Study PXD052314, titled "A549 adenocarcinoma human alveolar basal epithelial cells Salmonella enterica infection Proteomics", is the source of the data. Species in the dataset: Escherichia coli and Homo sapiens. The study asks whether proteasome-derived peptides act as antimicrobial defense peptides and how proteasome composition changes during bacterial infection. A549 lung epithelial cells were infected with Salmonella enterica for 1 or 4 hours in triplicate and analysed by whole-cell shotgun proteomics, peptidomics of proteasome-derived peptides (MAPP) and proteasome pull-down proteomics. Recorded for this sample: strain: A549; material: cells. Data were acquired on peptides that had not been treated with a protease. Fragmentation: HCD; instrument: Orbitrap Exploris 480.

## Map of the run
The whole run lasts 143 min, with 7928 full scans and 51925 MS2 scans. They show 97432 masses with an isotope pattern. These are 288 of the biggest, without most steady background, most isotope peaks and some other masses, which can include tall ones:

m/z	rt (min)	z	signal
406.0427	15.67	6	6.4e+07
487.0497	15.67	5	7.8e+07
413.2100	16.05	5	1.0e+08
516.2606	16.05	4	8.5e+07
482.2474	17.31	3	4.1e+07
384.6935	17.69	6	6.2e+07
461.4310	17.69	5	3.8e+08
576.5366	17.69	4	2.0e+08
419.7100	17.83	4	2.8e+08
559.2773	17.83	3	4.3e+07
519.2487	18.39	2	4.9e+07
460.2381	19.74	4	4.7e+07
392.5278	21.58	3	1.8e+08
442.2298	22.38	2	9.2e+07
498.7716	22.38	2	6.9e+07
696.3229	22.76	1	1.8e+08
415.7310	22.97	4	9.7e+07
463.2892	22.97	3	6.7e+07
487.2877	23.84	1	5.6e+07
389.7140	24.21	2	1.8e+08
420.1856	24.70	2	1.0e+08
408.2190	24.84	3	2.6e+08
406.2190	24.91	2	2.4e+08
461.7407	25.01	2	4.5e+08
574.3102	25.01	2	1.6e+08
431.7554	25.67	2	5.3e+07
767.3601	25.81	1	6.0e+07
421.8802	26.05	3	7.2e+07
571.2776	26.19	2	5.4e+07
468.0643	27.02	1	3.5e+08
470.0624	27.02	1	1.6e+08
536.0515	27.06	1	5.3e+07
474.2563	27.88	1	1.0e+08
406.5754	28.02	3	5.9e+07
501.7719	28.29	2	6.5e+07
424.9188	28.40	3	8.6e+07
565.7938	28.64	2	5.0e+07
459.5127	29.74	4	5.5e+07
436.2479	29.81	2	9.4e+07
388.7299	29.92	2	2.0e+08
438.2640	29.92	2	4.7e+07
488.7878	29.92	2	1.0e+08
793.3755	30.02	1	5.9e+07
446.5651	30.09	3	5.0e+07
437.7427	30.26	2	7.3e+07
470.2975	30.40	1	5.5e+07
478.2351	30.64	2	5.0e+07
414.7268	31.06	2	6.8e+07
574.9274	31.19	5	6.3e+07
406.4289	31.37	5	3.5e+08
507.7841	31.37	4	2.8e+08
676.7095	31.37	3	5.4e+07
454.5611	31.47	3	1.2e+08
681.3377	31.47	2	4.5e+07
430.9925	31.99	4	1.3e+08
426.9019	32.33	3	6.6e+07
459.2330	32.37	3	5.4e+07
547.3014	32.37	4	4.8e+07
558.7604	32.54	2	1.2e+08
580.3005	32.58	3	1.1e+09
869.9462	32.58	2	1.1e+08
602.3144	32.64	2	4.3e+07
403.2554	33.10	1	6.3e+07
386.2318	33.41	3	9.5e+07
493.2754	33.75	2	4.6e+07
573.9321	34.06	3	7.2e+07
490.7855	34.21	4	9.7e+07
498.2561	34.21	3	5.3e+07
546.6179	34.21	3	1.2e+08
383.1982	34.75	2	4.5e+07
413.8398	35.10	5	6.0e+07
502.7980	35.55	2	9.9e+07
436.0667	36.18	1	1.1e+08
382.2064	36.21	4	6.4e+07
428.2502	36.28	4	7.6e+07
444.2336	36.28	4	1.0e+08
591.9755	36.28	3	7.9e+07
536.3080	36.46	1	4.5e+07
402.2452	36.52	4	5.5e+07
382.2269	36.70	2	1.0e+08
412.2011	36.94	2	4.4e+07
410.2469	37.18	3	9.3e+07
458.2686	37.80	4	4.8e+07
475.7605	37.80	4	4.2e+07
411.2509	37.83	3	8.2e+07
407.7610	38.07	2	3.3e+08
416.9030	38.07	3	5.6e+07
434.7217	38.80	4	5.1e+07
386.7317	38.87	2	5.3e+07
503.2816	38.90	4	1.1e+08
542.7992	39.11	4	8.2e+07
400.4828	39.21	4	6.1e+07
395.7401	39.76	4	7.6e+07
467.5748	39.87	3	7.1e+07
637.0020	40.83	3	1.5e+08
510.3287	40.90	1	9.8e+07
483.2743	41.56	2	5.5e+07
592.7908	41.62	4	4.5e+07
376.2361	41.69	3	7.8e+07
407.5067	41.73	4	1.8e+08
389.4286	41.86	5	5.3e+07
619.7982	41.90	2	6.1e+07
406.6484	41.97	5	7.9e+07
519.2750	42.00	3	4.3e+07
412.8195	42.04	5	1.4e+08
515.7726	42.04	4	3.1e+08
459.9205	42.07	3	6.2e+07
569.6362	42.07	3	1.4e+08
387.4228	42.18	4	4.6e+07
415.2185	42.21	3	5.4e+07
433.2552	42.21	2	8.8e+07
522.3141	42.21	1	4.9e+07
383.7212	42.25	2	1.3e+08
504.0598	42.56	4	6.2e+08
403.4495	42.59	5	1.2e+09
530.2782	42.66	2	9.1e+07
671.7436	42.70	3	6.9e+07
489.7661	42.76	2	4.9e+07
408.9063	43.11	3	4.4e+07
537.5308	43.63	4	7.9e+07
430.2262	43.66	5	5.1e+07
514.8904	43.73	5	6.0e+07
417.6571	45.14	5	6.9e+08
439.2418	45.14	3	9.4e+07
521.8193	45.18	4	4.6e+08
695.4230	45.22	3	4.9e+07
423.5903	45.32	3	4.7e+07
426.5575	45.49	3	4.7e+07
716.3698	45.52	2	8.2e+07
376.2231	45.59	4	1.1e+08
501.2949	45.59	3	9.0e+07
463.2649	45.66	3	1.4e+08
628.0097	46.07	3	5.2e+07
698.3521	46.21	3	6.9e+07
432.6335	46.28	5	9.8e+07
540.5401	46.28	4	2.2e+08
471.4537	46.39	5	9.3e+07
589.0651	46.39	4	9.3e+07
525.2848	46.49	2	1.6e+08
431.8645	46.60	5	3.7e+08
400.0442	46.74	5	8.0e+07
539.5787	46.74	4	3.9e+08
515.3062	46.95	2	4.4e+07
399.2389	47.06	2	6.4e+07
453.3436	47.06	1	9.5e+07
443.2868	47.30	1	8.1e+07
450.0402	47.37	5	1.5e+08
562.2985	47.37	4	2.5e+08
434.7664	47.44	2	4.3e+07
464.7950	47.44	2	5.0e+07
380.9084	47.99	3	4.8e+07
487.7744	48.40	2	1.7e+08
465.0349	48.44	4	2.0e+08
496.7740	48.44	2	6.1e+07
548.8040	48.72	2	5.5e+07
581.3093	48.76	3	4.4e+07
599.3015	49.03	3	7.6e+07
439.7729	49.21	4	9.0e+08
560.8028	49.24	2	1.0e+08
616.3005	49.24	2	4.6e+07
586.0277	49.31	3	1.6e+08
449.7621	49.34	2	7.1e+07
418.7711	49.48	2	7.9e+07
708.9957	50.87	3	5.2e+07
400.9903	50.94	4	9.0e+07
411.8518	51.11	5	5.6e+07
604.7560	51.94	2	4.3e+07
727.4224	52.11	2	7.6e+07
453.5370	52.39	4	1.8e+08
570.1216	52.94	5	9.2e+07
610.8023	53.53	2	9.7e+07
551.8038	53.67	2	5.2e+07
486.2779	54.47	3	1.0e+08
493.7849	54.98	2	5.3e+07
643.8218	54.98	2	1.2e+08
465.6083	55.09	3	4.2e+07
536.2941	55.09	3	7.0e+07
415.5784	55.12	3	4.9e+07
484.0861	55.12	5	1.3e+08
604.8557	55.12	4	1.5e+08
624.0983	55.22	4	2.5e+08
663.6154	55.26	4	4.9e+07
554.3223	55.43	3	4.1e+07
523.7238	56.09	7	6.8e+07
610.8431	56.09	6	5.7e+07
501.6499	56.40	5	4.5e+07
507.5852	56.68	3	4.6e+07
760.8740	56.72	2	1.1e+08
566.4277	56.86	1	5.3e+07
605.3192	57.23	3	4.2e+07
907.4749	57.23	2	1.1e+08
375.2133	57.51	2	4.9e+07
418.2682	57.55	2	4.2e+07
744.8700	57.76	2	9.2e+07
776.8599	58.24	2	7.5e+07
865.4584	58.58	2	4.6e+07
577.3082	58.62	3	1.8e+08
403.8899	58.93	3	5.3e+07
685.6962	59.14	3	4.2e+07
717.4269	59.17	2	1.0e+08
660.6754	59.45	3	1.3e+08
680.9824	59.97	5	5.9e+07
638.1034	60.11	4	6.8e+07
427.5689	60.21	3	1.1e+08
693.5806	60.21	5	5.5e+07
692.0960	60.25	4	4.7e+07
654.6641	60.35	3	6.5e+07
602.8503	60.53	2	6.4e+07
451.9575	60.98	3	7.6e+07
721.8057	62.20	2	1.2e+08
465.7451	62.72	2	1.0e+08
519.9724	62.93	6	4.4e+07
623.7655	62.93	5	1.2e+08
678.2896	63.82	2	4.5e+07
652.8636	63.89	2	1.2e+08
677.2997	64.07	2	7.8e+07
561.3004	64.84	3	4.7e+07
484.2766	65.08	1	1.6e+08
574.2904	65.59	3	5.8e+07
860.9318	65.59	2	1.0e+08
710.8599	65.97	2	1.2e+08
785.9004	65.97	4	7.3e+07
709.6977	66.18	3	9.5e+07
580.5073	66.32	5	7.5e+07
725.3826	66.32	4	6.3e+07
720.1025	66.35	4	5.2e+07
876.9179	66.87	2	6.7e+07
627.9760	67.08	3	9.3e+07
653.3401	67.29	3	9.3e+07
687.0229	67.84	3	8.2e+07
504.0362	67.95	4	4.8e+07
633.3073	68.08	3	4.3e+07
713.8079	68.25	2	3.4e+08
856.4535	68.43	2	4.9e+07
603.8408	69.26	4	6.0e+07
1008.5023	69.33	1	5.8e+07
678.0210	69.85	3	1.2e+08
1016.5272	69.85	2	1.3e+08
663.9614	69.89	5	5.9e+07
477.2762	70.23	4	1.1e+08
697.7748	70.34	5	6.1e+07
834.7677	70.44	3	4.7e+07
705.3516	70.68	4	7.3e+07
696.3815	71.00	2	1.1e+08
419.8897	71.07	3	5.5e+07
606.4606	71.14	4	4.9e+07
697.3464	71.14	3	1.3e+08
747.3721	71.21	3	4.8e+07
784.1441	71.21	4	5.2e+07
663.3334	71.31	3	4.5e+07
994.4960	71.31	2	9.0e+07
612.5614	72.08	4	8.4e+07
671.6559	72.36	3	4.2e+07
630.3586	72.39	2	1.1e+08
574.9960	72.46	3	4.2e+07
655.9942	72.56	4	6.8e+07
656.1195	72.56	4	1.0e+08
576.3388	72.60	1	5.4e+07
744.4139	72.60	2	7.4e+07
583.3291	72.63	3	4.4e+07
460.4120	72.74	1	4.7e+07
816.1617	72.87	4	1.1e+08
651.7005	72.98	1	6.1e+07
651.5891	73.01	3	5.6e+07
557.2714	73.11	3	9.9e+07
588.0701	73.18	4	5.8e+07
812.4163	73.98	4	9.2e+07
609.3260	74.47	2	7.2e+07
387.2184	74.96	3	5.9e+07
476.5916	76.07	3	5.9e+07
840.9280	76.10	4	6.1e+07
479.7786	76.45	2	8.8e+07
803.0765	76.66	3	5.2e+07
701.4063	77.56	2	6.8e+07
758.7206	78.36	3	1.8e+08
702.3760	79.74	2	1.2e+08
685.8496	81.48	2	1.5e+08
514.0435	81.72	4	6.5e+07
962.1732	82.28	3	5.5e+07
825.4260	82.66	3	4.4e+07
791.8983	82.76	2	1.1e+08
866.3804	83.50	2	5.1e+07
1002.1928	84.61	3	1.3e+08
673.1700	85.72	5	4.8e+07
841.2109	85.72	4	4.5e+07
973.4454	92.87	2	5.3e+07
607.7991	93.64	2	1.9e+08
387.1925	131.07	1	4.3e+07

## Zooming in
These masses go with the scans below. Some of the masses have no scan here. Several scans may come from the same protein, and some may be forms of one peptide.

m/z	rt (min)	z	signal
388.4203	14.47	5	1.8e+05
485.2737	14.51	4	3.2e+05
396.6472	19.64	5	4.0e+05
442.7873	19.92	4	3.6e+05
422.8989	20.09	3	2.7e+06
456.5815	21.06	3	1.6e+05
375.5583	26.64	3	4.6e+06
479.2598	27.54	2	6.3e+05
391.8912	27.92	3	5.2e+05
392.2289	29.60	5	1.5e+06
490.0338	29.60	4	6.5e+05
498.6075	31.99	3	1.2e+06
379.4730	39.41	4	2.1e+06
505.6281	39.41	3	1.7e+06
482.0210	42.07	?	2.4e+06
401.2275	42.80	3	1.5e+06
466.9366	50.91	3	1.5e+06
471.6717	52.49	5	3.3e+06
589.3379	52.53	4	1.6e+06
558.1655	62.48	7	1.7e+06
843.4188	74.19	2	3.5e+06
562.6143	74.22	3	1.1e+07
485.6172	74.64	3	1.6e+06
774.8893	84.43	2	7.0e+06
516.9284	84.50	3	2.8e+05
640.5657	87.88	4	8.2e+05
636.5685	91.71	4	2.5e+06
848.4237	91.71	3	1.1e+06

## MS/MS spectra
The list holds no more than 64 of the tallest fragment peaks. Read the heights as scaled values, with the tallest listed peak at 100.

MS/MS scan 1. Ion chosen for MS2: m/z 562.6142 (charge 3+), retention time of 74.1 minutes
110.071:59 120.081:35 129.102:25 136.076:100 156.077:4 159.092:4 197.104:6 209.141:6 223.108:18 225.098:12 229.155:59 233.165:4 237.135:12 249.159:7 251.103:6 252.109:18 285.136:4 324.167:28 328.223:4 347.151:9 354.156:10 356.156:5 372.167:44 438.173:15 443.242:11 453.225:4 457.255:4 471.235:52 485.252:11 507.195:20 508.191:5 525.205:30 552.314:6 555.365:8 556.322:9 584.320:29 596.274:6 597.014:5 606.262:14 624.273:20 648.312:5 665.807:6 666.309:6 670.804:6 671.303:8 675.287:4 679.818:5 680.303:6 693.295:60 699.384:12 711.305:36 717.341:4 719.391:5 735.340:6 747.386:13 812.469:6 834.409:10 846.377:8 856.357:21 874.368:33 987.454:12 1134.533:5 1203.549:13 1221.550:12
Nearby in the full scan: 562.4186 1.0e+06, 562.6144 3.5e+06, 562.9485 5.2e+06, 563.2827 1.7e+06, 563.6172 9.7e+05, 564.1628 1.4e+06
Leading candidate: HNGESVSYLFSHVPL
Confidence in the match: high
Not ruled out: none
From: Ribose-phosphate pyrophosphokinase 1 (PRPS1, P60891) (or a close relative)
Labelled peaks: y2 +PL = 229.16; y3 +V = 328.22; y5 +SH = 552.31; y6 +F = 699.38; y7 +L = 812.47; b2 +HN = 252.11; b4 +GE = 438.17; b5 +S = 525.21; b6 +V = 624.27; b7 +S = 711.31; b7 2+ = 356.16; b8 +Y = 874.37; b9 +L = 987.45; b11 +FS = 1221.55; b5-H2O = 507.20; b6-H2O = 606.26; b7-H2O = 693.30; b7-H2O 2+ = 347.15; b8-H2O = 856.36; b11-H2O = 1203.55; b12-H2O 2+ = 670.80; b12-NH3 2+ = 671.30; a6 = 596.27; a8 = 846.38; internal SH-CO = 197.10; internal HV-CO = 209.14; internal SY-CO = 223.11; internal SH = 225.10; internal HV = 237.14; internal SY = 251.10; internal SHV = 324.17; internal FSH-H2O = 354.16; internal FSH = 372.17; internal FSHV = 471.24; internal LFSH = 485.25; H immonium = 110.07; F immonium = 120.08; Y immonium = 136.08

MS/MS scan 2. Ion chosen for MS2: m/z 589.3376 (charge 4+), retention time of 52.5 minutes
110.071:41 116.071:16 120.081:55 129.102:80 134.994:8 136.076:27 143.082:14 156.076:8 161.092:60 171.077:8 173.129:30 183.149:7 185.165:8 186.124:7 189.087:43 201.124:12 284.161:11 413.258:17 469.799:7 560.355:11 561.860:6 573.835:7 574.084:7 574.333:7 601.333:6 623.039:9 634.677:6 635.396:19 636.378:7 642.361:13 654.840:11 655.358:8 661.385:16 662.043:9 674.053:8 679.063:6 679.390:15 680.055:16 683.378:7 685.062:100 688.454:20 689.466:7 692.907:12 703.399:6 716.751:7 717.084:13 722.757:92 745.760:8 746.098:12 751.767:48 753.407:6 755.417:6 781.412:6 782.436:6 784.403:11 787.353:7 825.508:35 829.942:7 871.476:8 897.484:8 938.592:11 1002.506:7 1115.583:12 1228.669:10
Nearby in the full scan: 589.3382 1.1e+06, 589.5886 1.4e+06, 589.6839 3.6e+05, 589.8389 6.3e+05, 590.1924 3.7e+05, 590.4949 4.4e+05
Leading candidate: TSIADRLNVDFALIHKERKK
Confidence in the match: high
Not ruled out: none
From: Ribose-phosphate pyrophosphokinase 1 (PRPS1, P60891)
Labelled peaks: y4 = 560.36; y5 +K = 688.45; y6 +H = 825.51; y6 2+ = 413.26; y7 +I = 938.59; y7 2+ = 469.80; y9 2+ +AL = 561.86; y10 2+ +F = 635.40; y11 2+ +D = 692.91; y15 3+ = 623.04; y16 3+ +D = 661.39; y17 3+ +A = 685.06; y18 3+ +I = 722.76; y19 3+ +S = 751.77; b2 +TS = 189.09; b8 = 871.48; y1-H2O = 129.10; b2-H2O = 171.08; b3-H2O = 284.16; a2 = 161.09; internal SI-CO = 173.13; internal SI = 201.12; H immonium = 110.07; F immonium = 120.08

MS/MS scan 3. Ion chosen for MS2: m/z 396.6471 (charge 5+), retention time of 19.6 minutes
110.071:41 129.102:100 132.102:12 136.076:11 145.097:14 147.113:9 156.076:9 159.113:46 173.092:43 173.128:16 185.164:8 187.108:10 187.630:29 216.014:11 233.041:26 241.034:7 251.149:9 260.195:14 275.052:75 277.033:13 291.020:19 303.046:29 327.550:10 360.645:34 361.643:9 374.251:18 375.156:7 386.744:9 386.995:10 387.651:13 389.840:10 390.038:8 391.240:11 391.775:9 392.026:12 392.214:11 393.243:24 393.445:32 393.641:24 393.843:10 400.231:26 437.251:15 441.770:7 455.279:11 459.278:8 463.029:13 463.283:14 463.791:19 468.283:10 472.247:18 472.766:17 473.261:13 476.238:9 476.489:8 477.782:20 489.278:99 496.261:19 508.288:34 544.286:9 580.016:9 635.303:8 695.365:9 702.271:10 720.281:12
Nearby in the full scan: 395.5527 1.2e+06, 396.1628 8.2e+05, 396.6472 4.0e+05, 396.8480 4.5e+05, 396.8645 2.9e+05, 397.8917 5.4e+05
Leading candidate: KKGRGKVTAVHKANIMKL
Confidence in the match: medium
Not ruled out: none
From: Isocitrate dehydrogenase [NAD] subunit beta, mitochondrial (IDH3B, O43837), if the peptide is right
Labelled peaks: y1 +L = 132.10; y2 +K = 260.20; y3 +M = 391.24; y8 2+ = 477.78; b2 2+ +KK = 129.10; b9 2+ = 463.79; b9-NH3 2+ = 455.28; prec-NH3 5+ = 393.24; H immonium = 110.07; prec-NH3 5+ iso1 = 393.45

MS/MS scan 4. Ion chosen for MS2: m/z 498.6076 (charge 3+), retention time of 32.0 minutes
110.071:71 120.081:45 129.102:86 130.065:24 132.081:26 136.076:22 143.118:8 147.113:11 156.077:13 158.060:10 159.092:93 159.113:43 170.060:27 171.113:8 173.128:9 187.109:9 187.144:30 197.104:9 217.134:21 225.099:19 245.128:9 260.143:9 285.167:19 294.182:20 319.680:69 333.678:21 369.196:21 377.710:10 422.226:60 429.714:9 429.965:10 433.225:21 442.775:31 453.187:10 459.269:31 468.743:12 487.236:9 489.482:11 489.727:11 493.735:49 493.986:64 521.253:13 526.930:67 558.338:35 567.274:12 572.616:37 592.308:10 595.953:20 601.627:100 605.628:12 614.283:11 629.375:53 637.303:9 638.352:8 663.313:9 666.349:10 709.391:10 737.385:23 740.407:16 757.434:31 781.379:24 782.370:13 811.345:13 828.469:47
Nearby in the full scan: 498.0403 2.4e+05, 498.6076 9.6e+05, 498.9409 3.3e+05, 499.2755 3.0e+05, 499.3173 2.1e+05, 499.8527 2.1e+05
Leading candidate: GARHPFAQAVGRNI
Confidence in the match: high
Not ruled out: none
From: Isocitrate dehydrogenase [NAD] subunit beta, mitochondrial (IDH3B, O43837)
Labelled peaks: y4 = 459.27; y5 +V = 558.34; y6 +A = 629.38; y7 +Q = 757.43; y8 +A = 828.47; b3 +GAR = 285.17; b4 +H = 422.23; b5 2+ +P = 260.14; b6 +F = 666.35; b6 2+ = 333.68; b7 +A = 737.39; b7 2+ = 369.20; b8 2+ +Q = 433.23; b9 2+ +A = 468.74; y7-NH3 = 740.41; a6 = 638.35; a7 = 709.39; H immonium = 110.07; F immonium = 120.08

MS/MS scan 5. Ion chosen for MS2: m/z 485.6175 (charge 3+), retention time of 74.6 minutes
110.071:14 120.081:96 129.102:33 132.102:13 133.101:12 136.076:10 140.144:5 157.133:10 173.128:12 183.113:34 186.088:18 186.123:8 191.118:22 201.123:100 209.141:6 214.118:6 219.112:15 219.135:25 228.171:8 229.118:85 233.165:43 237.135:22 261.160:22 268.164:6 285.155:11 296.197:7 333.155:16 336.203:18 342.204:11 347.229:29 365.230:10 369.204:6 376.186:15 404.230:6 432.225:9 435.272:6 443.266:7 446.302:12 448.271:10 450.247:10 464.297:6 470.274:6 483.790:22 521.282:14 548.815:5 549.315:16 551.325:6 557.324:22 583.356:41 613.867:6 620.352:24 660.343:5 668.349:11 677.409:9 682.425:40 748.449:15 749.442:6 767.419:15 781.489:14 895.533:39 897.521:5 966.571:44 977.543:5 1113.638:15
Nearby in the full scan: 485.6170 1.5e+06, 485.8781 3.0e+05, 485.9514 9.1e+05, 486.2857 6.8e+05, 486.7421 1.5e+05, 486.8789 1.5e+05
Leading candidate: LDLFANVVHVKSL
Confidence in the match: high
Not ruled out: none
From: Isocitrate dehydrogenase [NAD] subunit beta, mitochondrial (IDH3B, O43837)
Labelled peaks: y1 +L = 132.10; y2 +S = 219.14; y3 +K = 347.23; y4 +V = 446.30; y5 +H = 583.36; y6 +V = 682.43; y7 +V = 781.49; y8 +N = 895.53; y8 2+ = 448.27; y9 +A = 966.57; y9 2+ = 483.79; y10 +F = 1113.64; y10 2+ = 557.32; y11 2+ +L = 613.87; b2 +LD = 229.12; b3 +L = 342.20; y10-NH3 2+ = 548.82; a2 = 201.12; internal AN = 186.09; internal NV-CO = 186.12; internal FA-CO = 191.12; internal VH-CO = 209.14; internal NV = 214.12; internal FA = 219.11; internal VK = 228.17; internal LF-CO = 233.17; internal VH = 237.14; internal LF = 261.16; internal ANV = 285.16; internal FAN = 333.16; internal VVH = 336.20; internal HVK = 365.23; internal DLF = 376.19; internal FANV = 432.23; internal VVHV = 435.27; internal NVVH = 450.25; internal VHVK = 464.30; H immonium = 110.07; F immonium = 120.08

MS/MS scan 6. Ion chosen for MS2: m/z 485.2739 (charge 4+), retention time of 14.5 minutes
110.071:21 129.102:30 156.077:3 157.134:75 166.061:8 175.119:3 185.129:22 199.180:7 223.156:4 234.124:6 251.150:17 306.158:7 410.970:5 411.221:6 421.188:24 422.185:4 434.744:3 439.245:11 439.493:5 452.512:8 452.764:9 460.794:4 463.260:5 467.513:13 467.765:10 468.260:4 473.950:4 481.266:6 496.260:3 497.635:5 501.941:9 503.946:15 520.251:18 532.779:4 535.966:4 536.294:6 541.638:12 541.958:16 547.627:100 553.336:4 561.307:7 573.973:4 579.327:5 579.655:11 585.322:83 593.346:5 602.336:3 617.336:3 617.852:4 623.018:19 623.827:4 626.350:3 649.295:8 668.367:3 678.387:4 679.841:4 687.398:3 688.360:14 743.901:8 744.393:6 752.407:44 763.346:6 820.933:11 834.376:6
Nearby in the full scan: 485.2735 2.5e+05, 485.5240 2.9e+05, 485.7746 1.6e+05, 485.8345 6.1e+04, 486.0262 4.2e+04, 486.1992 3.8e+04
Leading candidate: ALIHKERKKANEVDRM
Confidence in the match: high
Not ruled out: none
From: Ribose-phosphate pyrophosphokinase 1 (PRPS1, P60891) (or a close relative)
Labelled peaks: y2 +RM = 306.16; y3 +D = 421.19; y4 +V = 520.25; y5 +E = 649.30; y6 +N = 763.35; y7 +A = 834.38; y11 2+ = 688.36; y12 2+ +K = 752.41; y12 3+ = 501.94; y13 2+ +H = 820.93; y13 3+ = 547.63; y13 4+ = 410.97; y14 3+ +I = 585.32; y14 4+ = 439.25; y15 3+ +L = 623.02; y15 4+ = 467.51; b2 +AL = 185.13; y11-NH3 2+ = 679.84; y12-NH3 2+ = 743.90; a2 = 157.13; internal IH-CO = 223.16; internal IH = 251.15; H immonium = 110.07; y13 4+ iso1 = 411.22; y14 4+ iso1 = 439.49; y15 4+ iso1 = 467.77

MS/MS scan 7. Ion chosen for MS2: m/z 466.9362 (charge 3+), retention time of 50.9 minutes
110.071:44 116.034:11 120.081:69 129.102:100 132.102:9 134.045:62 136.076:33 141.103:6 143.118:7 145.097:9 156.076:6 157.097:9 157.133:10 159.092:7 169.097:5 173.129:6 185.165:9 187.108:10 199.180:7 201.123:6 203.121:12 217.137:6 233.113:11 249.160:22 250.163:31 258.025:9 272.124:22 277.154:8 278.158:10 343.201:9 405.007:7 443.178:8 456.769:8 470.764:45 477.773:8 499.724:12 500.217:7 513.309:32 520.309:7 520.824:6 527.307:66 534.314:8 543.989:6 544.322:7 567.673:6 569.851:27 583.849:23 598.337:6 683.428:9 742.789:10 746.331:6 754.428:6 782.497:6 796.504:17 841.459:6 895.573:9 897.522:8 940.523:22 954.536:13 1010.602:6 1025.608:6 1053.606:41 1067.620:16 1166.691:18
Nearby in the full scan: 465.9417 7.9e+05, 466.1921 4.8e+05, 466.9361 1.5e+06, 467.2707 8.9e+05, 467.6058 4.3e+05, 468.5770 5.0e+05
Leading candidate: VGDVKDRVAILVD
Confidence in the match: high
Not ruled out: none
From: Ribose-phosphate pyrophosphokinase 1 (PRPS1, P60891) (or a close relative)
Labelled peaks: y1 +D = 134.05; y2 +V = 233.11; b2 +VG = 157.10; b3 +D = 272.12; b9 = 940.52; b9 2+ = 470.76; b10 +I = 1053.61; b10 2+ = 527.31; b11 +L = 1166.69; b11 2+ = 583.85; y1-H2O = 116.03; y9-H2O = 1010.60; a2 = 129.10; a10 = 1025.61; internal DVK = 343.20

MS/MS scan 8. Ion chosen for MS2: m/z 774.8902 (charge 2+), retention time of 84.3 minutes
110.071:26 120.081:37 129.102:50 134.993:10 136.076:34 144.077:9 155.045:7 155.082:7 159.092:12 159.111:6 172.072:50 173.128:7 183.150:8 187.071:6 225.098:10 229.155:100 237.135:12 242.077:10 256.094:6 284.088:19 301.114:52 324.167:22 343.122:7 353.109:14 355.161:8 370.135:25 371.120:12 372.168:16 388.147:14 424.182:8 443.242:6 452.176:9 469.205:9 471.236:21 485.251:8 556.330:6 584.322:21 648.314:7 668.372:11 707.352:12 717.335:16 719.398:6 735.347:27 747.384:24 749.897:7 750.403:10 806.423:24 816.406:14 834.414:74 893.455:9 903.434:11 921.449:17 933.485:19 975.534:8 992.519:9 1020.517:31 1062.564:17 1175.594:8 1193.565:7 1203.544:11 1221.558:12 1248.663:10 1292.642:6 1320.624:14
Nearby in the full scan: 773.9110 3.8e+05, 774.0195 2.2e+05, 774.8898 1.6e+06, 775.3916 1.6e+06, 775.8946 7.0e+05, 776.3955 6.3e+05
Relative to scan 1, this peptide measures about 137.05 Da lighter. Recurring here: scan 1's y2. Shifted by that mass: that scan's b4 to 301.11 (b3 here), b5 to 388.15 (b4 here).
Leading candidate: NGESVSYLFSHVPL
Confidence in the match: high
Not ruled out: none
From: Ribose-phosphate pyrophosphokinase 1 (PRPS1, P60891) (or a close relative)
Labelled peaks: y2 +PL = 229.16; y8 = 975.53; y9 +S = 1062.56; y11 +SV = 1248.66; b2 +NG = 172.07; b3 +E = 301.11; b4 +S = 388.15; b11 = 1221.56; b12 +V = 1320.62; b2-NH3 = 155.05; b3-NH3 = 284.09; b4-H2O = 370.14; b4-NH3 = 371.12; b5-H2O = 469.21; b11-H2O = 1203.54; a2 = 144.08; a11 = 1193.57; internal GE = 187.07; internal SH = 225.10; internal HV = 237.14; internal SHV = 324.17; internal FSH = 372.17; internal FSHV = 471.24; internal LFSH = 485.25; H immonium = 110.07; F immonium = 120.08; Y immonium = 136.08

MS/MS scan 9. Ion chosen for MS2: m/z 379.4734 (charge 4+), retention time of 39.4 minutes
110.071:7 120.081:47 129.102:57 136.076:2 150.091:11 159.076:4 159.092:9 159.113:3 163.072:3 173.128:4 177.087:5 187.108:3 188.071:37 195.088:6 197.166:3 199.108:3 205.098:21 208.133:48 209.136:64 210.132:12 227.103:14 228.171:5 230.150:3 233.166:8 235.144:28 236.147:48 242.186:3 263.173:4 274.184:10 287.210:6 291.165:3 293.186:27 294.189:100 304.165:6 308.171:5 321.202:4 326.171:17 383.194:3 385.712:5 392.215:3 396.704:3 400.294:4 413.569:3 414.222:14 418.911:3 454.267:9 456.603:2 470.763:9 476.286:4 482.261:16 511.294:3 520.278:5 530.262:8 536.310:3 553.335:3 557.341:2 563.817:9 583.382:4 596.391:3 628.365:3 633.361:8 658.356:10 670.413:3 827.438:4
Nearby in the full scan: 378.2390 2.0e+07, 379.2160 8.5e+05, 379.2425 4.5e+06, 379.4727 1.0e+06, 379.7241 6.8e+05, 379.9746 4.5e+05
Leading candidate: FIKSVIGHLQTKGS
Confidence in the match: high
Not ruled out: none
From: Isocitrate dehydrogenase [NAD] subunit beta, mitochondrial (IDH3B, O43837)
Labelled peaks: y2 +GS = 163.07; y3 +K = 291.17; y4 +T = 392.22; y5 +Q = 520.28; y6 +L = 633.36; y7 2+ +H = 385.71; y8 +G = 827.44; y8 2+ = 414.22; y9 2+ +I = 470.76; y11 2+ +SV = 563.82; y12 3+ +K = 418.91; y13 3+ +I = 456.60; b4 = 476.29; y6-H2O 2+ = 308.17; y10-H2O 2+ = 511.29; b5-H2O = 557.34; b10-H2O 2+ = 553.34; a2 = 233.17; H immonium = 110.07; F immonium = 120.08

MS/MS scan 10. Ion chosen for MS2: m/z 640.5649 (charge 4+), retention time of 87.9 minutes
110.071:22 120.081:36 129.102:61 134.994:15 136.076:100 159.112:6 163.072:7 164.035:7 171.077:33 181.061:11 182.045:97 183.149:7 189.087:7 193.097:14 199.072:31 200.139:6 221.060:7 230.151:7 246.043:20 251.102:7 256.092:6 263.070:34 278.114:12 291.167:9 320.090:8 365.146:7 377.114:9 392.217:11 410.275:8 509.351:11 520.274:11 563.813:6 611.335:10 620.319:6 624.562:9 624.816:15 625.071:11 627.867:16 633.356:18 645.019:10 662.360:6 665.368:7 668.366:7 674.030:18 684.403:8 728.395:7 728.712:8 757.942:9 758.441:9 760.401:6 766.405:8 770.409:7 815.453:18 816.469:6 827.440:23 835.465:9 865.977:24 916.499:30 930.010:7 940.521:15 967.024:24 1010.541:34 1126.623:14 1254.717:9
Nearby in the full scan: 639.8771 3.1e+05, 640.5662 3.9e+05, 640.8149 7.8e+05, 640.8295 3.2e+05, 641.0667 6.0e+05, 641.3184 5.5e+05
Against scan 9, the neutral mass is about 1044.37 Da heavier. Recurring here: that scan's y2, y3, y4, y5, y6, y8 and y11 2+.
Leading candidate: DM[+15.9949]GGYSTTTDFIKSVIGHLQTKGS
Confidence in the match: high
Not ruled out: none
From: Isocitrate dehydrogenase [NAD] subunit beta, mitochondrial (IDH3B, O43837)
Labelled peaks: y2 +GS = 163.07; y3 +K = 291.17; y4 +T = 392.22; y5 +Q = 520.27; y6 +L = 633.36; y7 +H = 770.41; y8 +G = 827.44; y9 +I = 940.52; y11 +SV = 1126.62; y11 2+ = 563.81; y12 +K = 1254.72; y12 2+ = 627.87; y13 2+ +I = 684.40; y14 2+ +F = 757.94; y15 2+ +D = 815.45; y16 2+ +T = 865.98; y17 2+ +T = 916.50; y17 3+ = 611.34; y18 2+ +T = 967.02; y18 3+ = 645.02; y19 2+ +S = 1010.54; y19 3+ = 674.03; y22 3+ +GGY = 766.41; b2 +DM[+15.9949] = 263.07; b3 +G = 320.09; b4 +G = 377.11; b2-CH4SO = 199.07; b3-CH4SO = 256.09; prec-CH4SO 4+ = 624.56; internal ST-H2O = 171.08; internal ST = 189.09; internal TK = 230.15; internal YS = 251.10; internal GGY = 278.11; internal GGYS = 365.15; H immonium = 110.07; F immonium = 120.08; Y immonium = 136.08; prec-CH4SO 4+ iso1 = 624.82; prec-CH4SO 4+ iso2 = 625.07; y14 2+ iso1 = 758.44

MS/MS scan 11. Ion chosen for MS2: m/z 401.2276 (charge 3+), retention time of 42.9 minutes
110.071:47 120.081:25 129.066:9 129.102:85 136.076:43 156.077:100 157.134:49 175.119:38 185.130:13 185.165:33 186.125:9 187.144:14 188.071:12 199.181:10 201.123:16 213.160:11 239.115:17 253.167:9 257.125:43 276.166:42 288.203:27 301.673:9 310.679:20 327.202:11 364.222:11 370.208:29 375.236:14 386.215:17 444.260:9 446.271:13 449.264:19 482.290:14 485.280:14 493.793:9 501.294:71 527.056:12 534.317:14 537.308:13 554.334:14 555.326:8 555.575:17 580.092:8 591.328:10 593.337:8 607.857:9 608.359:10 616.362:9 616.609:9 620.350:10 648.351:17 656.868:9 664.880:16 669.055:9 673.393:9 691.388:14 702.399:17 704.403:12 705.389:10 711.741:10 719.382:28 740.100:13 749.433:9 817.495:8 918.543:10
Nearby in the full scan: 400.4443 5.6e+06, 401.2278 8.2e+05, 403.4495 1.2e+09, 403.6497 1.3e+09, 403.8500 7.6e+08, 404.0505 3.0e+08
Leading candidate: GATRVYAILTH
Confidence in the match: high
Not ruled out: none
From: Ribose-phosphate pyrophosphokinase 1 (PRPS1, P60891) (or a close relative)
Labelled peaks: y1 +H = 156.08; y2 +T = 257.13; y3 +L = 370.21; y5 +AI = 554.33; y9 2+ = 537.31; b2 +GA = 129.07; b4 +TR = 386.22; b5 +V = 485.28; b6 +Y = 648.35; b7 +A = 719.38; y2-H2O = 239.12; a6 = 620.35; a7 = 691.39; H immonium = 110.07; Y immonium = 136.08

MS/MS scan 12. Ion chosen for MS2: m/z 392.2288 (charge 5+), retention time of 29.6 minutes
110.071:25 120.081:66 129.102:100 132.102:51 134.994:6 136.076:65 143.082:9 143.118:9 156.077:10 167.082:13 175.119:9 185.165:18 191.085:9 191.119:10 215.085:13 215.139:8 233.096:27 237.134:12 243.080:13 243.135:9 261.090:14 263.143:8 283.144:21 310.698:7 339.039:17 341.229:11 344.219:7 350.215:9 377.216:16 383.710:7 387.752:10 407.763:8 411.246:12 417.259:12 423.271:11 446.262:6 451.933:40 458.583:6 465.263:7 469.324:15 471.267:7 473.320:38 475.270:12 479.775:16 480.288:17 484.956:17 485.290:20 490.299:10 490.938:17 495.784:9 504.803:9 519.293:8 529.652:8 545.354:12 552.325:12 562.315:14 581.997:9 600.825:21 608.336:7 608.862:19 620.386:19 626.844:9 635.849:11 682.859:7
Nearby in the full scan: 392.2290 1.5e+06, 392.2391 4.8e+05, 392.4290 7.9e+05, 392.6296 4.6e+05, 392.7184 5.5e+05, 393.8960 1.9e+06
Leading candidate: RIAKFAFDYATKKGRGK
Confidence in the match: high
Not ruled out: none
From: Isocitrate dehydrogenase [NAD] subunit beta, mitochondrial (IDH3B, O43837)
Labelled peaks: y4 = 417.26; y5 +K = 545.35; y7 2+ +TK = 387.75; y8 2+ +A = 423.27; y9 2+ +Y = 504.80; y10 2+ +D = 562.32; y11 2+ +F = 635.85; b3 +RIA = 341.23; b4 +K = 469.32; b6 2+ +FA = 344.22; b8 2+ +FD = 475.27; y1-H2O = 129.10; y11-H2O 2+ = 626.84; F immonium = 120.08; Y immonium = 136.08

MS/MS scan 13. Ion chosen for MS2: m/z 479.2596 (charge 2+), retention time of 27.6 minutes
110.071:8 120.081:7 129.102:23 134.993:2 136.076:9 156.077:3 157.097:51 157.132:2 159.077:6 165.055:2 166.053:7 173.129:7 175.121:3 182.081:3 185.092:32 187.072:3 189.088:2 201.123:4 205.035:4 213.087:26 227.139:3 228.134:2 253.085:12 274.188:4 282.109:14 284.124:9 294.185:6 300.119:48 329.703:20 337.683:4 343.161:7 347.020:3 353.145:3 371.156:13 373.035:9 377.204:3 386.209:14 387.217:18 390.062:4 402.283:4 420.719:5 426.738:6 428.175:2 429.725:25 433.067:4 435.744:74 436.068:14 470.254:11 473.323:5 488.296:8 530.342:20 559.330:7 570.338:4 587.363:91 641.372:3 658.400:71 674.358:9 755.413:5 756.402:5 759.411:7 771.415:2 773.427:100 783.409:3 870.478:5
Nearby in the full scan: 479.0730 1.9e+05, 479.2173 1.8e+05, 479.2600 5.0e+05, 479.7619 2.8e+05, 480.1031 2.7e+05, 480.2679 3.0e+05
Leading candidate: SPDAGGAKRV
Confidence in the match: high
Not ruled out: none
From: Ribose-phosphate pyrophosphokinase 1 (PRPS1, P60891) (or a close relative)
Labelled peaks: y2 +RV = 274.19; y3 +K = 402.28; y4 +A = 473.32; y5 +G = 530.34; y6 +G = 587.36; y6 2+ = 294.19; y7 +A = 658.40; y7 2+ = 329.70; y8 +D = 773.43; y8 2+ = 387.22; y9 +P = 870.48; y9 2+ = 435.74; b2 +SP = 185.09; b3 +D = 300.12; b4 +A = 371.16; b5 +G = 428.18; b9 2+ = 420.72; y6-NH3 = 570.34; y7-NH3 = 641.37; y8-H2O = 755.41; y8-NH3 = 756.40; y9-H2O 2+ = 426.74; b3-H2O = 282.11; b4-H2O = 353.15; a2 = 157.10; a4 = 343.16; prec-H2O 2+ = 470.25; internal DA-CO = 159.08; internal DA = 187.07; internal PD = 213.09; internal PDA = 284.12

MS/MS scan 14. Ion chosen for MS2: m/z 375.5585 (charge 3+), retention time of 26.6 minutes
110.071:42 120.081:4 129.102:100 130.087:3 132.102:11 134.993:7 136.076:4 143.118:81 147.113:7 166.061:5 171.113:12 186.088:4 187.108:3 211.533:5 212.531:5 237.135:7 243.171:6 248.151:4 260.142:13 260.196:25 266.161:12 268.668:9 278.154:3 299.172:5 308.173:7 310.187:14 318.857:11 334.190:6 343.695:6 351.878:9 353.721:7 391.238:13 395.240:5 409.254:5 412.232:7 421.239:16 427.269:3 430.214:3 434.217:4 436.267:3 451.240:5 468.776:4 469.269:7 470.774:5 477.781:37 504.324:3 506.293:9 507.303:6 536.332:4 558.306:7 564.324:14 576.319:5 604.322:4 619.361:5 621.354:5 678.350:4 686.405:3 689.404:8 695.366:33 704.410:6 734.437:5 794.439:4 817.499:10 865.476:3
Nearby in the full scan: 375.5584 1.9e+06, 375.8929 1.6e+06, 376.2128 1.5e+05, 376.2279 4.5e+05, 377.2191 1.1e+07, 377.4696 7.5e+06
Leading candidate: AVHKANIMKL
Confidence in the match: high
Not ruled out: none
From: Isocitrate dehydrogenase [NAD] subunit beta, mitochondrial (IDH3B, O43837) (or a close relative)
Labelled peaks: y1 +L = 132.10; y2 +K = 260.20; y3 +M = 391.24; y4 +I = 504.32; y6 +AN = 689.40; y7 +K = 817.50; y7 2+ = 409.25; y8 2+ +H = 477.78; y8 3+ = 318.86; y9 3+ +V = 351.88; b2 +AV = 171.11; b3 +H = 308.17; b4 +K = 436.27; b5 +A = 507.30; b6 +N = 621.35; b7 +I = 734.44; b8 +M = 865.48; y2-NH3 = 243.17; y8-NH3 2+ = 469.27; b6-NH3 = 604.32; a2 = 143.12; internal AN = 186.09; internal VH = 237.14; internal MK = 260.14; internal HK = 266.16; internal ANI = 299.17; internal KANI = 427.27; internal ANIM = 430.21; internal HKAN = 451.24; H immonium = 110.07

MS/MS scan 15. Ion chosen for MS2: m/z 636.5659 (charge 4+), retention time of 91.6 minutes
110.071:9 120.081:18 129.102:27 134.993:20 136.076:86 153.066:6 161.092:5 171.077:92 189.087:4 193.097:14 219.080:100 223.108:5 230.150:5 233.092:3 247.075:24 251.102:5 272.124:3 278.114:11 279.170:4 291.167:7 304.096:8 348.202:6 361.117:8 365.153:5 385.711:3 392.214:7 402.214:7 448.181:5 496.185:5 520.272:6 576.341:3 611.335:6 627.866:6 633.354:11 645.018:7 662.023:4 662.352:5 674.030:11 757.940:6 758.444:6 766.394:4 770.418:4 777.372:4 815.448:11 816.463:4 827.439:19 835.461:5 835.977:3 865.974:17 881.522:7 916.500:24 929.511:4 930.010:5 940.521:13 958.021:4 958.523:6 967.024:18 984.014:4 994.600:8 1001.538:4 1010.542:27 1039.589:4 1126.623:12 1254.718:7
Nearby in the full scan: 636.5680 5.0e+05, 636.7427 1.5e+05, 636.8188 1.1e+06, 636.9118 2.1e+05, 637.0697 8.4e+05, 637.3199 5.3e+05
Relative to scan 10, this peptide measures about 16.00 Da lighter. Recurring here: scan 10's y16 2+, y17 2+, y17 3+, y18 2+, y18 3+, y19 2+, y19 3+ and y22 3+. Moved by the same mass: scan 10's b2 to 247.08, b3 to 304.10, b4 to 361.12.
Leading candidate: DMGGYSTTTDFIKSVIGHLQTKGS
Confidence in the match: high
Not ruled out: none
From: Isocitrate dehydrogenase [NAD] subunit beta, mitochondrial (IDH3B, O43837)
Labelled peaks: y3 +KGS = 291.17; y4 +T = 392.21; y5 +Q = 520.27; y6 +L = 633.35; y7 +H = 770.42; y7 2+ = 385.71; y8 +G = 827.44; y9 +I = 940.52; y10 +V = 1039.59; y11 +S = 1126.62; y12 +K = 1254.72; y12 2+ = 627.87; y14 2+ +FI = 757.94; y15 2+ +D = 815.45; y16 2+ +T = 865.97; y17 2+ +T = 916.50; y17 3+ = 611.34; y18 2+ +T = 967.02; y18 3+ = 645.02; y19 2+ +S = 1010.54; y19 3+ = 674.03; y22 3+ +GGY = 766.39; b2 +DM = 247.08; b3 +G = 304.10; b4 +G = 361.12; y18-H2O 2+ = 958.02; y19-H2O 2+ = 1001.54; a2 = 219.08; internal ST-CO = 161.09; internal ST-H2O = 171.08; internal ST = 189.09; internal YS-CO = 223.11; internal TK = 230.15; internal YS-H2O = 233.09; internal YS = 251.10; internal GGY = 278.11; H immonium = 110.07; F immonium = 120.08; Y immonium = 136.08; y14 2+ iso1 = 758.44; y18-H2O 2+ iso1 = 958.52

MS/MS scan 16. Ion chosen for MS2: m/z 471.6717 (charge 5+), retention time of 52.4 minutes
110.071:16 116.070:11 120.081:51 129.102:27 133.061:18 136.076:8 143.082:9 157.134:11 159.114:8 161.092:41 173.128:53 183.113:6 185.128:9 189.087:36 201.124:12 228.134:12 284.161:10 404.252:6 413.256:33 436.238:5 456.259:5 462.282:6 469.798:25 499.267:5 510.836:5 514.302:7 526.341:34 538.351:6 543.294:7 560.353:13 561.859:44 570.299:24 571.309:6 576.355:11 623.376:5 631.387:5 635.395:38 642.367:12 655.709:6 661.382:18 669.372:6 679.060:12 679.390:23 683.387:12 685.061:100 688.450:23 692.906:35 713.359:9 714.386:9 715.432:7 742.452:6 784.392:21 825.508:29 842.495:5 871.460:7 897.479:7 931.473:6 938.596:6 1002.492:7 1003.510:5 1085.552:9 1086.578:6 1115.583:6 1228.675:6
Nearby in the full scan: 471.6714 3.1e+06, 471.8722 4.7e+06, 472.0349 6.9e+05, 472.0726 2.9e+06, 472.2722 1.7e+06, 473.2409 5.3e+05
Same neutral mass as scan 2, in a different charge state and at about the same time. The peaks in common include scan 2's y6 2+, y7, y7 2+, y9 2+, y10 2+, y11 2+, y16 3+ and y17 3+.
Leading candidate: TSIADRLNVDFALIHKERKK
Confidence in the match: high
Not ruled out: none
From: Ribose-phosphate pyrophosphokinase 1 (PRPS1, P60891)
Labelled peaks: y4 = 560.35; y5 +K = 688.45; y6 +H = 825.51; y6 2+ = 413.26; y7 +I = 938.60; y7 2+ = 469.80; y8 2+ +L = 526.34; y9 2+ +A = 561.86; y10 2+ +F = 635.40; y11 2+ +D = 692.91; y11 3+ = 462.28; y12 2+ +V = 742.45; y16 3+ = 661.38; y17 3+ +A = 685.06; b2 +TS = 189.09; b8 = 871.46; b8 2+ = 436.24; b10 +VD = 1085.55; b10 2+ = 543.29; y1-H2O = 129.10; y6-H2O 2+ = 404.25; b3-H2O = 284.16; a2 = 161.09; internal IA-CO = 157.13; internal SI-CO = 173.13; internal SI-H2O = 183.11; internal IA = 185.13; internal SI = 201.12; internal LN = 228.13; internal IADR = 456.26; internal DRLN = 499.27; H immonium = 110.07; F immonium = 120.08

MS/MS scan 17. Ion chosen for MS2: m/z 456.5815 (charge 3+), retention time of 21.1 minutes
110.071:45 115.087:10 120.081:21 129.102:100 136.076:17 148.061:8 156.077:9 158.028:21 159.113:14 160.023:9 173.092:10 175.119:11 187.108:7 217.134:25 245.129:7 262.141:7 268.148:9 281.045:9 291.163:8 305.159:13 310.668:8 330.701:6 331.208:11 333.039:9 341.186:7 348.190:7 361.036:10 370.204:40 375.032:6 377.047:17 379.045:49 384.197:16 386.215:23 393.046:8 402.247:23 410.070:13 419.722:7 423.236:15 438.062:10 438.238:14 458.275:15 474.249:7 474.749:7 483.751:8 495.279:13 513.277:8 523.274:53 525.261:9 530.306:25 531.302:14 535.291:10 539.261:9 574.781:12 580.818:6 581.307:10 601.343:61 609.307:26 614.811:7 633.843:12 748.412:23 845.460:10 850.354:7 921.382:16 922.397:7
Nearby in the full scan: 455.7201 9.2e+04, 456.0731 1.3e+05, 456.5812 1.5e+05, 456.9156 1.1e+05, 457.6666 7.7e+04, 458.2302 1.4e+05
Leading candidate: TGARHPFAQAVGR
Confidence in the match: high
Not ruled out: none
From: Isocitrate dehydrogenase [NAD] subunit beta, mitochondrial (IDH3B, O43837)
Labelled peaks: y1 +R = 175.12; y3 +VG = 331.21; y4 +A = 402.25; y5 +Q = 530.31; y6 +A = 601.34; y7 +F = 748.41; y8 +P = 845.46; y8 2+ = 423.24; y12 2+ = 633.84; b4 = 386.22; b5 +H = 523.27; b5 2+ = 262.14; b6 2+ +P = 310.67; b7 2+ +F = 384.20; b8 2+ +A = 419.72; b9 2+ +Q = 483.75; y5-NH3 = 513.28; b9-H2O 2+ = 474.75; a5 = 495.28; H immonium = 110.07; F immonium = 120.08

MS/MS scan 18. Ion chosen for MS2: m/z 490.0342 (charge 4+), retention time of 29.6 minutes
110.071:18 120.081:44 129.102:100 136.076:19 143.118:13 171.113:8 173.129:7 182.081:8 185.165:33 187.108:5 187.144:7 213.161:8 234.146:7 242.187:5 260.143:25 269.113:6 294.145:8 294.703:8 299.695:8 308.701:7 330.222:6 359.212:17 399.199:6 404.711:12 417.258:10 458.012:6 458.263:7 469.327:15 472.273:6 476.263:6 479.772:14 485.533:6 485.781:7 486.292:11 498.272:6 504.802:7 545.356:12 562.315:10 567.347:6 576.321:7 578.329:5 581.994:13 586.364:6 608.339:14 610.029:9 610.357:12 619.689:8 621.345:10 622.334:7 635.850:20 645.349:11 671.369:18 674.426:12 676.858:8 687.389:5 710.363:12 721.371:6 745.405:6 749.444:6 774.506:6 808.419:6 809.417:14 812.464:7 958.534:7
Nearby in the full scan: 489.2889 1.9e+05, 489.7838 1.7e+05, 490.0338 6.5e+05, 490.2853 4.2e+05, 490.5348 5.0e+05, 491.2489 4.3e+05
The same neutral mass as scan 12, at another charge and at about the same time. The peaks in common include that scan's b4, y4, y5, y9 2+, y10 2+ and y11 2+.
Leading candidate: RIAKFAFDYATKKGRGK
Confidence in the match: high
Not ruled out: none
From: Isocitrate dehydrogenase [NAD] subunit beta, mitochondrial (IDH3B, O43837)
Labelled peaks: y4 = 417.26; y5 +K = 545.36; y9 2+ = 504.80; y10 2+ +D = 562.32; y11 2+ +F = 635.85; y12 2+ +A = 671.37; b4 = 469.33; b5 2+ +F = 308.70; y1-H2O = 129.10; y2-NH3 = 187.11; b5-H2O 2+ = 299.70; prec-H2O 4+ = 485.53; prec-NH3 4+ = 485.78; F immonium = 120.08; Y immonium = 136.08

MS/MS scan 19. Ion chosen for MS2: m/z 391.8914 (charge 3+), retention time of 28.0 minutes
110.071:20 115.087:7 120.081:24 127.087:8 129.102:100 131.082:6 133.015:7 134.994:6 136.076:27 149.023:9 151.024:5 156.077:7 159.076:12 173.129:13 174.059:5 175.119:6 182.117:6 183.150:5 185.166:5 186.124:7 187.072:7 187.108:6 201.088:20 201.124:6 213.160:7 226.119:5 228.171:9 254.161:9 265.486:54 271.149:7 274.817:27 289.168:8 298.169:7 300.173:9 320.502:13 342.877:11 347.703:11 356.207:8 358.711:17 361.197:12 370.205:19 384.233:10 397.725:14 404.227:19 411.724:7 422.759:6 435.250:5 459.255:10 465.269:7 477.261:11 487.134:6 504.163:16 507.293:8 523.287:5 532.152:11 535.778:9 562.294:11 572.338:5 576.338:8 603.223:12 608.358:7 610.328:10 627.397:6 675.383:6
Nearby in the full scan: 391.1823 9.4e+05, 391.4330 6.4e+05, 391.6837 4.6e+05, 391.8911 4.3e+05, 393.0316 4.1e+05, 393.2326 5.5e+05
Leading candidate: AADKLLSAGATR
Confidence in the match: medium
Not ruled out: none
From: Ribose-phosphate pyrophosphokinase 1 (PRPS1, P60891) (or a close relative), if the peptide is right
Labelled peaks: y1 +R = 175.12; y4 +GAT = 404.23; y6 +SA = 562.29; y7 +L = 675.38; y10-H2O 2+ = 507.29; a2 = 115.09

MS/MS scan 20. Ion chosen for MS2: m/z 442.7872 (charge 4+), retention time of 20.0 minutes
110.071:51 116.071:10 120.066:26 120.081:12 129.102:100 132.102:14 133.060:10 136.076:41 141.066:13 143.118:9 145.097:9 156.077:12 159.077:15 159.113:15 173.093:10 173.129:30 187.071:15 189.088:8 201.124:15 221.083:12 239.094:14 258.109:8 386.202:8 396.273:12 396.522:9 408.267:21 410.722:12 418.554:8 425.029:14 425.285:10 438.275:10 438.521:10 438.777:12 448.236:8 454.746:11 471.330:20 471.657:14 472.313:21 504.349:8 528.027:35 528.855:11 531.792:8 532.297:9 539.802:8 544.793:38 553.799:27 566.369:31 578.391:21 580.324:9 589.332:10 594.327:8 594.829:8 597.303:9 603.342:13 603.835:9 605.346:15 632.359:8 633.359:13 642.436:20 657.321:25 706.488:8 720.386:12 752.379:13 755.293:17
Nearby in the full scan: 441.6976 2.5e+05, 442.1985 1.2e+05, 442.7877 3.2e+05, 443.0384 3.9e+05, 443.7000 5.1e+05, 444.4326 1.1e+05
Leading candidate: ADAVKKVIKVGKVRTR
Confidence in the match: high
Not ruled out: none
From: Isocitrate dehydrogenase [NAD] subunit beta, mitochondrial (IDH3B, O43837)
Labelled peaks: y7 2+ = 408.27; y8 2+ +K = 472.31; y9 2+ +I = 528.86; y10 2+ +V = 578.39; y11 2+ +K = 642.44; y12 2+ +K = 706.49; y12 3+ = 471.33; y13 3+ +V = 504.35; y14 3+ +A = 528.03; y14 4+ = 396.27; y15 3+ +D = 566.37; y15 4+ = 425.03; b2 +AD = 187.07; b3 +A = 258.11; a2 = 159.08; y14 4+ iso1 = 396.52

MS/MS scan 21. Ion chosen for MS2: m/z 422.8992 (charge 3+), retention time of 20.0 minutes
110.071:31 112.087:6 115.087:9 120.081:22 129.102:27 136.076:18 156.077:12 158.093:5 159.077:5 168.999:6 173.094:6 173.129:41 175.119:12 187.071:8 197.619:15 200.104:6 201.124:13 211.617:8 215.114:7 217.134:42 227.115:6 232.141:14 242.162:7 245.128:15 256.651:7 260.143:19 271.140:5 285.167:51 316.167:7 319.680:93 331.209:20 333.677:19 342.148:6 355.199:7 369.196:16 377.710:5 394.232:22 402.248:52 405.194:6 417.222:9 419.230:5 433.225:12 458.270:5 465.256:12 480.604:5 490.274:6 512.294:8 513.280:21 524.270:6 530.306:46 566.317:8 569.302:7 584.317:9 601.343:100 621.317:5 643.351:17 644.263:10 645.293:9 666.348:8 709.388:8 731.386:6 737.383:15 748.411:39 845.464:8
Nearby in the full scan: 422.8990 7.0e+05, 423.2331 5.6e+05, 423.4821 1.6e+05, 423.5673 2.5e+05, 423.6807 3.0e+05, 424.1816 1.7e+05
Relative to scan 17, the neutral mass is about 101.05 Da lighter. Shared peaks include that scan's y1, y3, y4, y5, y6, y7 and y8. Moved by the same mass, divided by the ion's charge: scan 17's b4 to 285.17 (b3 here), b5 2+ to 211.62 (b4 2+ here), b6 2+ to 260.14 (b5 2+ here), b7 2+ to 333.68 (b6 2+ here), b8 2+ to 369.20 (b7 2+ here).
Leading candidate: GARHPFAQAVGR
Confidence in the match: high
Not ruled out: none
From: Isocitrate dehydrogenase [NAD] subunit beta, mitochondrial (IDH3B, O43837)
Labelled peaks: y1 +R = 175.12; y2 +G = 232.14; y3 +V = 331.21; y4 +A = 402.25; y5 +Q = 530.31; y6 +A = 601.34; y7 +F = 748.41; y8 +P = 845.46; b3 +GAR = 285.17; b4 2+ +H = 211.62; b5 2+ +P = 260.14; b6 +F = 666.35; b6 2+ = 333.68; b7 +A = 737.38; b7 2+ = 369.20; b8 2+ +Q = 433.23; y1-NH3 = 158.09; y2-NH3 = 215.11; y5-NH3 = 513.28; y6-NH3 = 584.32; y7-NH3 = 731.39; a7 = 709.39; prec-NH3 3+ = 417.22; internal AQ = 200.10; internal PF-CO = 217.13; internal PF = 245.13; internal AQA = 271.14; internal PFA = 316.17; H immonium = 110.07; R-NH3 immonium = 112.09; F immonium = 120.08

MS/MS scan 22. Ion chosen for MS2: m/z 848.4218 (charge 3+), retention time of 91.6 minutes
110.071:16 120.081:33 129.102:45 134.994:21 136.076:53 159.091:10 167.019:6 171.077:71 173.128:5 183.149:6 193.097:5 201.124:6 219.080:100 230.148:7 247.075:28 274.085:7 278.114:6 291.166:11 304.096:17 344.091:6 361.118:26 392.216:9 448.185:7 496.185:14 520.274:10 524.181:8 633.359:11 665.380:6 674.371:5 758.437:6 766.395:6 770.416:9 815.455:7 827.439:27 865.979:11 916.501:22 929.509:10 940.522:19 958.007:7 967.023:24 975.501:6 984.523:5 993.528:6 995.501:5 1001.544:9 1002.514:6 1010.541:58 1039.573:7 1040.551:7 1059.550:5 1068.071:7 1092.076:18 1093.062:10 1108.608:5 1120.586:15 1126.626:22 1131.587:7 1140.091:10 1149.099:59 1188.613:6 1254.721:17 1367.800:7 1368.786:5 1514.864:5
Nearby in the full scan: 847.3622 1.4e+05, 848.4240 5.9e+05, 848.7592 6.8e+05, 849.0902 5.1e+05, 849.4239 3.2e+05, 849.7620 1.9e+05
Same neutral mass as scan 15, in a different charge state and at about the same time. Shared peaks include that scan's y11, y12, y15 2+, y16 2+, y17 2+, y18 2+, y19 2+ and y22 3+.
Leading candidate: DMGGYSTTTDFIKSVIGHLQTKGS
Confidence in the match: high
Not ruled out: none
From: Isocitrate dehydrogenase [NAD] subunit beta, mitochondrial (IDH3B, O43837)
Labelled peaks: y3 +KGS = 291.17; y4 +T = 392.22; y5 +Q = 520.27; y6 +L = 633.36; y7 +H = 770.42; y8 +G = 827.44; y9 +I = 940.52; y11 +SV = 1126.63; y12 +K = 1254.72; y13 +I = 1367.80; y14 +F = 1514.86; y15 2+ +D = 815.46; y16 2+ +T = 865.98; y17 2+ +T = 916.50; y18 2+ +T = 967.02; y19 2+ +S = 1010.54; y20 2+ +Y = 1092.08; y21 2+ +G = 1120.59; y22 2+ +G = 1149.10; y22 3+ = 766.40; b2 +DM = 247.08; b3 +G = 304.10; b4 +G = 361.12; b5 +Y = 524.18; y11-H2O = 1108.61; y18-H2O 2+ = 958.01; y19-H2O 2+ = 1001.54; y22-H2O 2+ = 1140.09; a2 = 219.08; a5 = 496.19; internal TK = 230.15; internal GGY = 278.11; H immonium = 110.07; F immonium = 120.08; Y immonium = 136.08

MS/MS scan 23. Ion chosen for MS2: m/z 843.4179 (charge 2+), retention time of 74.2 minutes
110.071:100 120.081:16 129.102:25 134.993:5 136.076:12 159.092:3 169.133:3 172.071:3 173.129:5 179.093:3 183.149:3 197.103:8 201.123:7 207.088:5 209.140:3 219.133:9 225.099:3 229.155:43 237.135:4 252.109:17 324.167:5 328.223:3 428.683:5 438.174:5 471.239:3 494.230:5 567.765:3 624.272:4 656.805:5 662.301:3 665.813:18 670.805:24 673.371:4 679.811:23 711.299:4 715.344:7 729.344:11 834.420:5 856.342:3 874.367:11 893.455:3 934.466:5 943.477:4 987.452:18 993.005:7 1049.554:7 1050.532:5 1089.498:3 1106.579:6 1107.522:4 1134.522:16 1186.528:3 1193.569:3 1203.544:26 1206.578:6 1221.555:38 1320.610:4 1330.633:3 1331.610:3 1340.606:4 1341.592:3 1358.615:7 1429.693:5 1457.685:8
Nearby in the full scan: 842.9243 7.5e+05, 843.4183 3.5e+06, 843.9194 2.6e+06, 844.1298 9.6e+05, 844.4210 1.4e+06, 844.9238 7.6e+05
The same neutral mass as scan 1, at another charge and at about the same time. Recurring here: scan 1's b4, b6, b7, b8, b9, b11, y2 and y3.
Leading candidate: HNGESVSYLFSHVPL
Confidence in the match: high
Not ruled out: none
From: Ribose-phosphate pyrophosphokinase 1 (PRPS1, P60891) (or a close relative)
Labelled peaks: y2 +PL = 229.16; y3 +V = 328.22; b2 +HN = 252.11; b4 +GE = 438.17; b6 +SV = 624.27; b7 +S = 711.30; b8 +Y = 874.37; b9 +L = 987.45; b9 2+ = 494.23; b10 +F = 1134.52; b10 2+ = 567.77; b11 +S = 1221.56; b12 +H = 1358.62; b12 2+ = 679.81; b13 +V = 1457.69; b13 2+ = 729.34; b8-H2O 2+ = 428.68; b11-H2O = 1203.54; b12-H2O = 1340.61; b12-NH3 = 1341.59; b12-H2O 2+ = 670.81; a13 = 1429.69; prec-H2O 2+ = 834.42; internal NG = 172.07; internal SH-CO = 197.10; internal SH-H2O = 207.09; internal HV-CO = 209.14; internal SH = 225.10; internal HV = 237.14; internal SHV = 324.17; internal FSHV = 471.24; H immonium = 110.07; F immonium = 120.08; Y immonium = 136.08

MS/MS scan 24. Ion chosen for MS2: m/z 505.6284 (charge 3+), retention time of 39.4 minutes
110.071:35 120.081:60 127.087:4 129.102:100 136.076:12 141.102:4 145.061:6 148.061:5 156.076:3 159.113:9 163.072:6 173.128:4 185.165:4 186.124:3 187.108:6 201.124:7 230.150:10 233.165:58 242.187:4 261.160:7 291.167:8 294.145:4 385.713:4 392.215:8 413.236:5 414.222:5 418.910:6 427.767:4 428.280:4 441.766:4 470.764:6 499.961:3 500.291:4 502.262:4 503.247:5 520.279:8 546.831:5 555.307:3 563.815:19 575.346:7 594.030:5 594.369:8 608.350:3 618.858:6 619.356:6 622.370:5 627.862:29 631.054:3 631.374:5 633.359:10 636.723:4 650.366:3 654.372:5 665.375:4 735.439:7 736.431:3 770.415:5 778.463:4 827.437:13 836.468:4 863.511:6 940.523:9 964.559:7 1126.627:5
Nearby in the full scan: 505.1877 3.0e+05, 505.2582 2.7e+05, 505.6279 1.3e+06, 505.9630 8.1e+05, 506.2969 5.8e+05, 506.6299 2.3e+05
The same neutral mass as scan 9, in a different charge state and at about the same time. The peaks in common include that scan's y5, y6, y7 2+, y8, y8 2+, y9 2+, y11 2+ and y12 3+.
Leading candidate: FIKSVIGHLQTKGS
Confidence in the match: high
Not ruled out: none
From: Isocitrate dehydrogenase [NAD] subunit beta, mitochondrial (IDH3B, O43837)
Labelled peaks: y2 +GS = 163.07; y3 +K = 291.17; y4 +T = 392.22; y5 +Q = 520.28; y6 +L = 633.36; y7 +H = 770.42; y7 2+ = 385.71; y8 +G = 827.44; y8 2+ = 414.22; y9 +I = 940.52; y9 2+ = 470.76; y11 +SV = 1126.63; y11 2+ = 563.82; y12 2+ +K = 627.86; y12 3+ = 418.91; b2 +FI = 261.16; b8 2+ = 441.77; y2-H2O = 145.06; y5-H2O = 502.26; y5-NH3 = 503.25; y11-NH3 2+ = 555.31; y12-H2O 2+ = 618.86; y12-NH3 2+ = 619.36; b3-H2O 2+ = 186.12; a2 = 233.17; internal SV-CO = 159.11; internal SV = 187.11; internal TK = 230.15; internal IK = 242.19; H immonium = 110.07; F immonium = 120.08

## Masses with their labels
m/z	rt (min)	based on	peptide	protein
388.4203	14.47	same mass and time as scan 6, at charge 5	ALIHKERKKANEVDRM	PRPS1 (or a close relative)
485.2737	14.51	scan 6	ALIHKERKKANEVDRM	PRPS1 (or a close relative)
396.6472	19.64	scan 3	KKGRGKVTAVHKANIMKL (uncertain)	IDH3B, if the peptide is right
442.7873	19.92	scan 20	ADAVKKVIKVGKVRTR	IDH3B
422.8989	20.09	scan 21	GARHPFAQAVGR	IDH3B
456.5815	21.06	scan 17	TGARHPFAQAVGR	IDH3B
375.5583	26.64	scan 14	AVHKANIMKL	IDH3B (or a close relative)
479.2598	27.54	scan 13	SPDAGGAKRV	PRPS1 (or a close relative)
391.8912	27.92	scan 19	AADKLLSAGATR (uncertain)	PRPS1 (or a close relative), if the peptide is right
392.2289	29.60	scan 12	RIAKFAFDYATKKGRGK	IDH3B
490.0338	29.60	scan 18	RIAKFAFDYATKKGRGK	IDH3B
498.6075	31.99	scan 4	GARHPFAQAVGRNI	IDH3B
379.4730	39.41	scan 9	FIKSVIGHLQTKGS	IDH3B
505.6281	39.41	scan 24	FIKSVIGHLQTKGS	IDH3B
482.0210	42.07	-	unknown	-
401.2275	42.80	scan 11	GATRVYAILTH	PRPS1 (or a close relative)
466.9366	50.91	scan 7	VGDVKDRVAILVD	PRPS1 (or a close relative)
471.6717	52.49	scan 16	TSIADRLNVDFALIHKERKK	PRPS1
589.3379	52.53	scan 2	TSIADRLNVDFALIHKERKK	PRPS1
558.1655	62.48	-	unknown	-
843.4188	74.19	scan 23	HNGESVSYLFSHVPL	PRPS1 (or a close relative)
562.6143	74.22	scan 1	HNGESVSYLFSHVPL	PRPS1 (or a close relative)
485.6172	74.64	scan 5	LDLFANVVHVKSL	IDH3B
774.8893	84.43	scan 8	NGESVSYLFSHVPL	PRPS1 (or a close relative)
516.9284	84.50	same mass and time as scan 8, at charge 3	NGESVSYLFSHVPL	PRPS1 (or a close relative)
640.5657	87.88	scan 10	DM[+15.9949]GGYSTTTDFIKSVIGHLQTKGS	IDH3B
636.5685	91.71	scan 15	DMGGYSTTTDFIKSVIGHLQTKGS	IDH3B
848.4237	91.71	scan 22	DMGGYSTTTDFIKSVIGHLQTKGS	IDH3B

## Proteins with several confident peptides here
- Scans 1, 2, 6, 7, 8, 11, 13, 16 and 23: 7 peptides of Ribose-phosphate pyrophosphokinase 1 (PRPS1, P60891). These scans cover residues 169-205, 208-220, 240-250 and 304-318 of its 318 residues. 6 of the peptides could also come from a close relative. Scan 19 may belong here too.
- Scans 4, 5, 9, 10, 12, 14, 15, 17, 18, 20, 21, 22 and 24: 9 peptides of Isocitrate dehydrogenase [NAD] subunit beta, mitochondrial (IDH3B, O43837). These scans cover residues 136-148, 196-212, 215-224, 305-319 and 346-385 of its 385 residues. 1 of the peptides could also come from a close relative. Scan 3 may belong here too.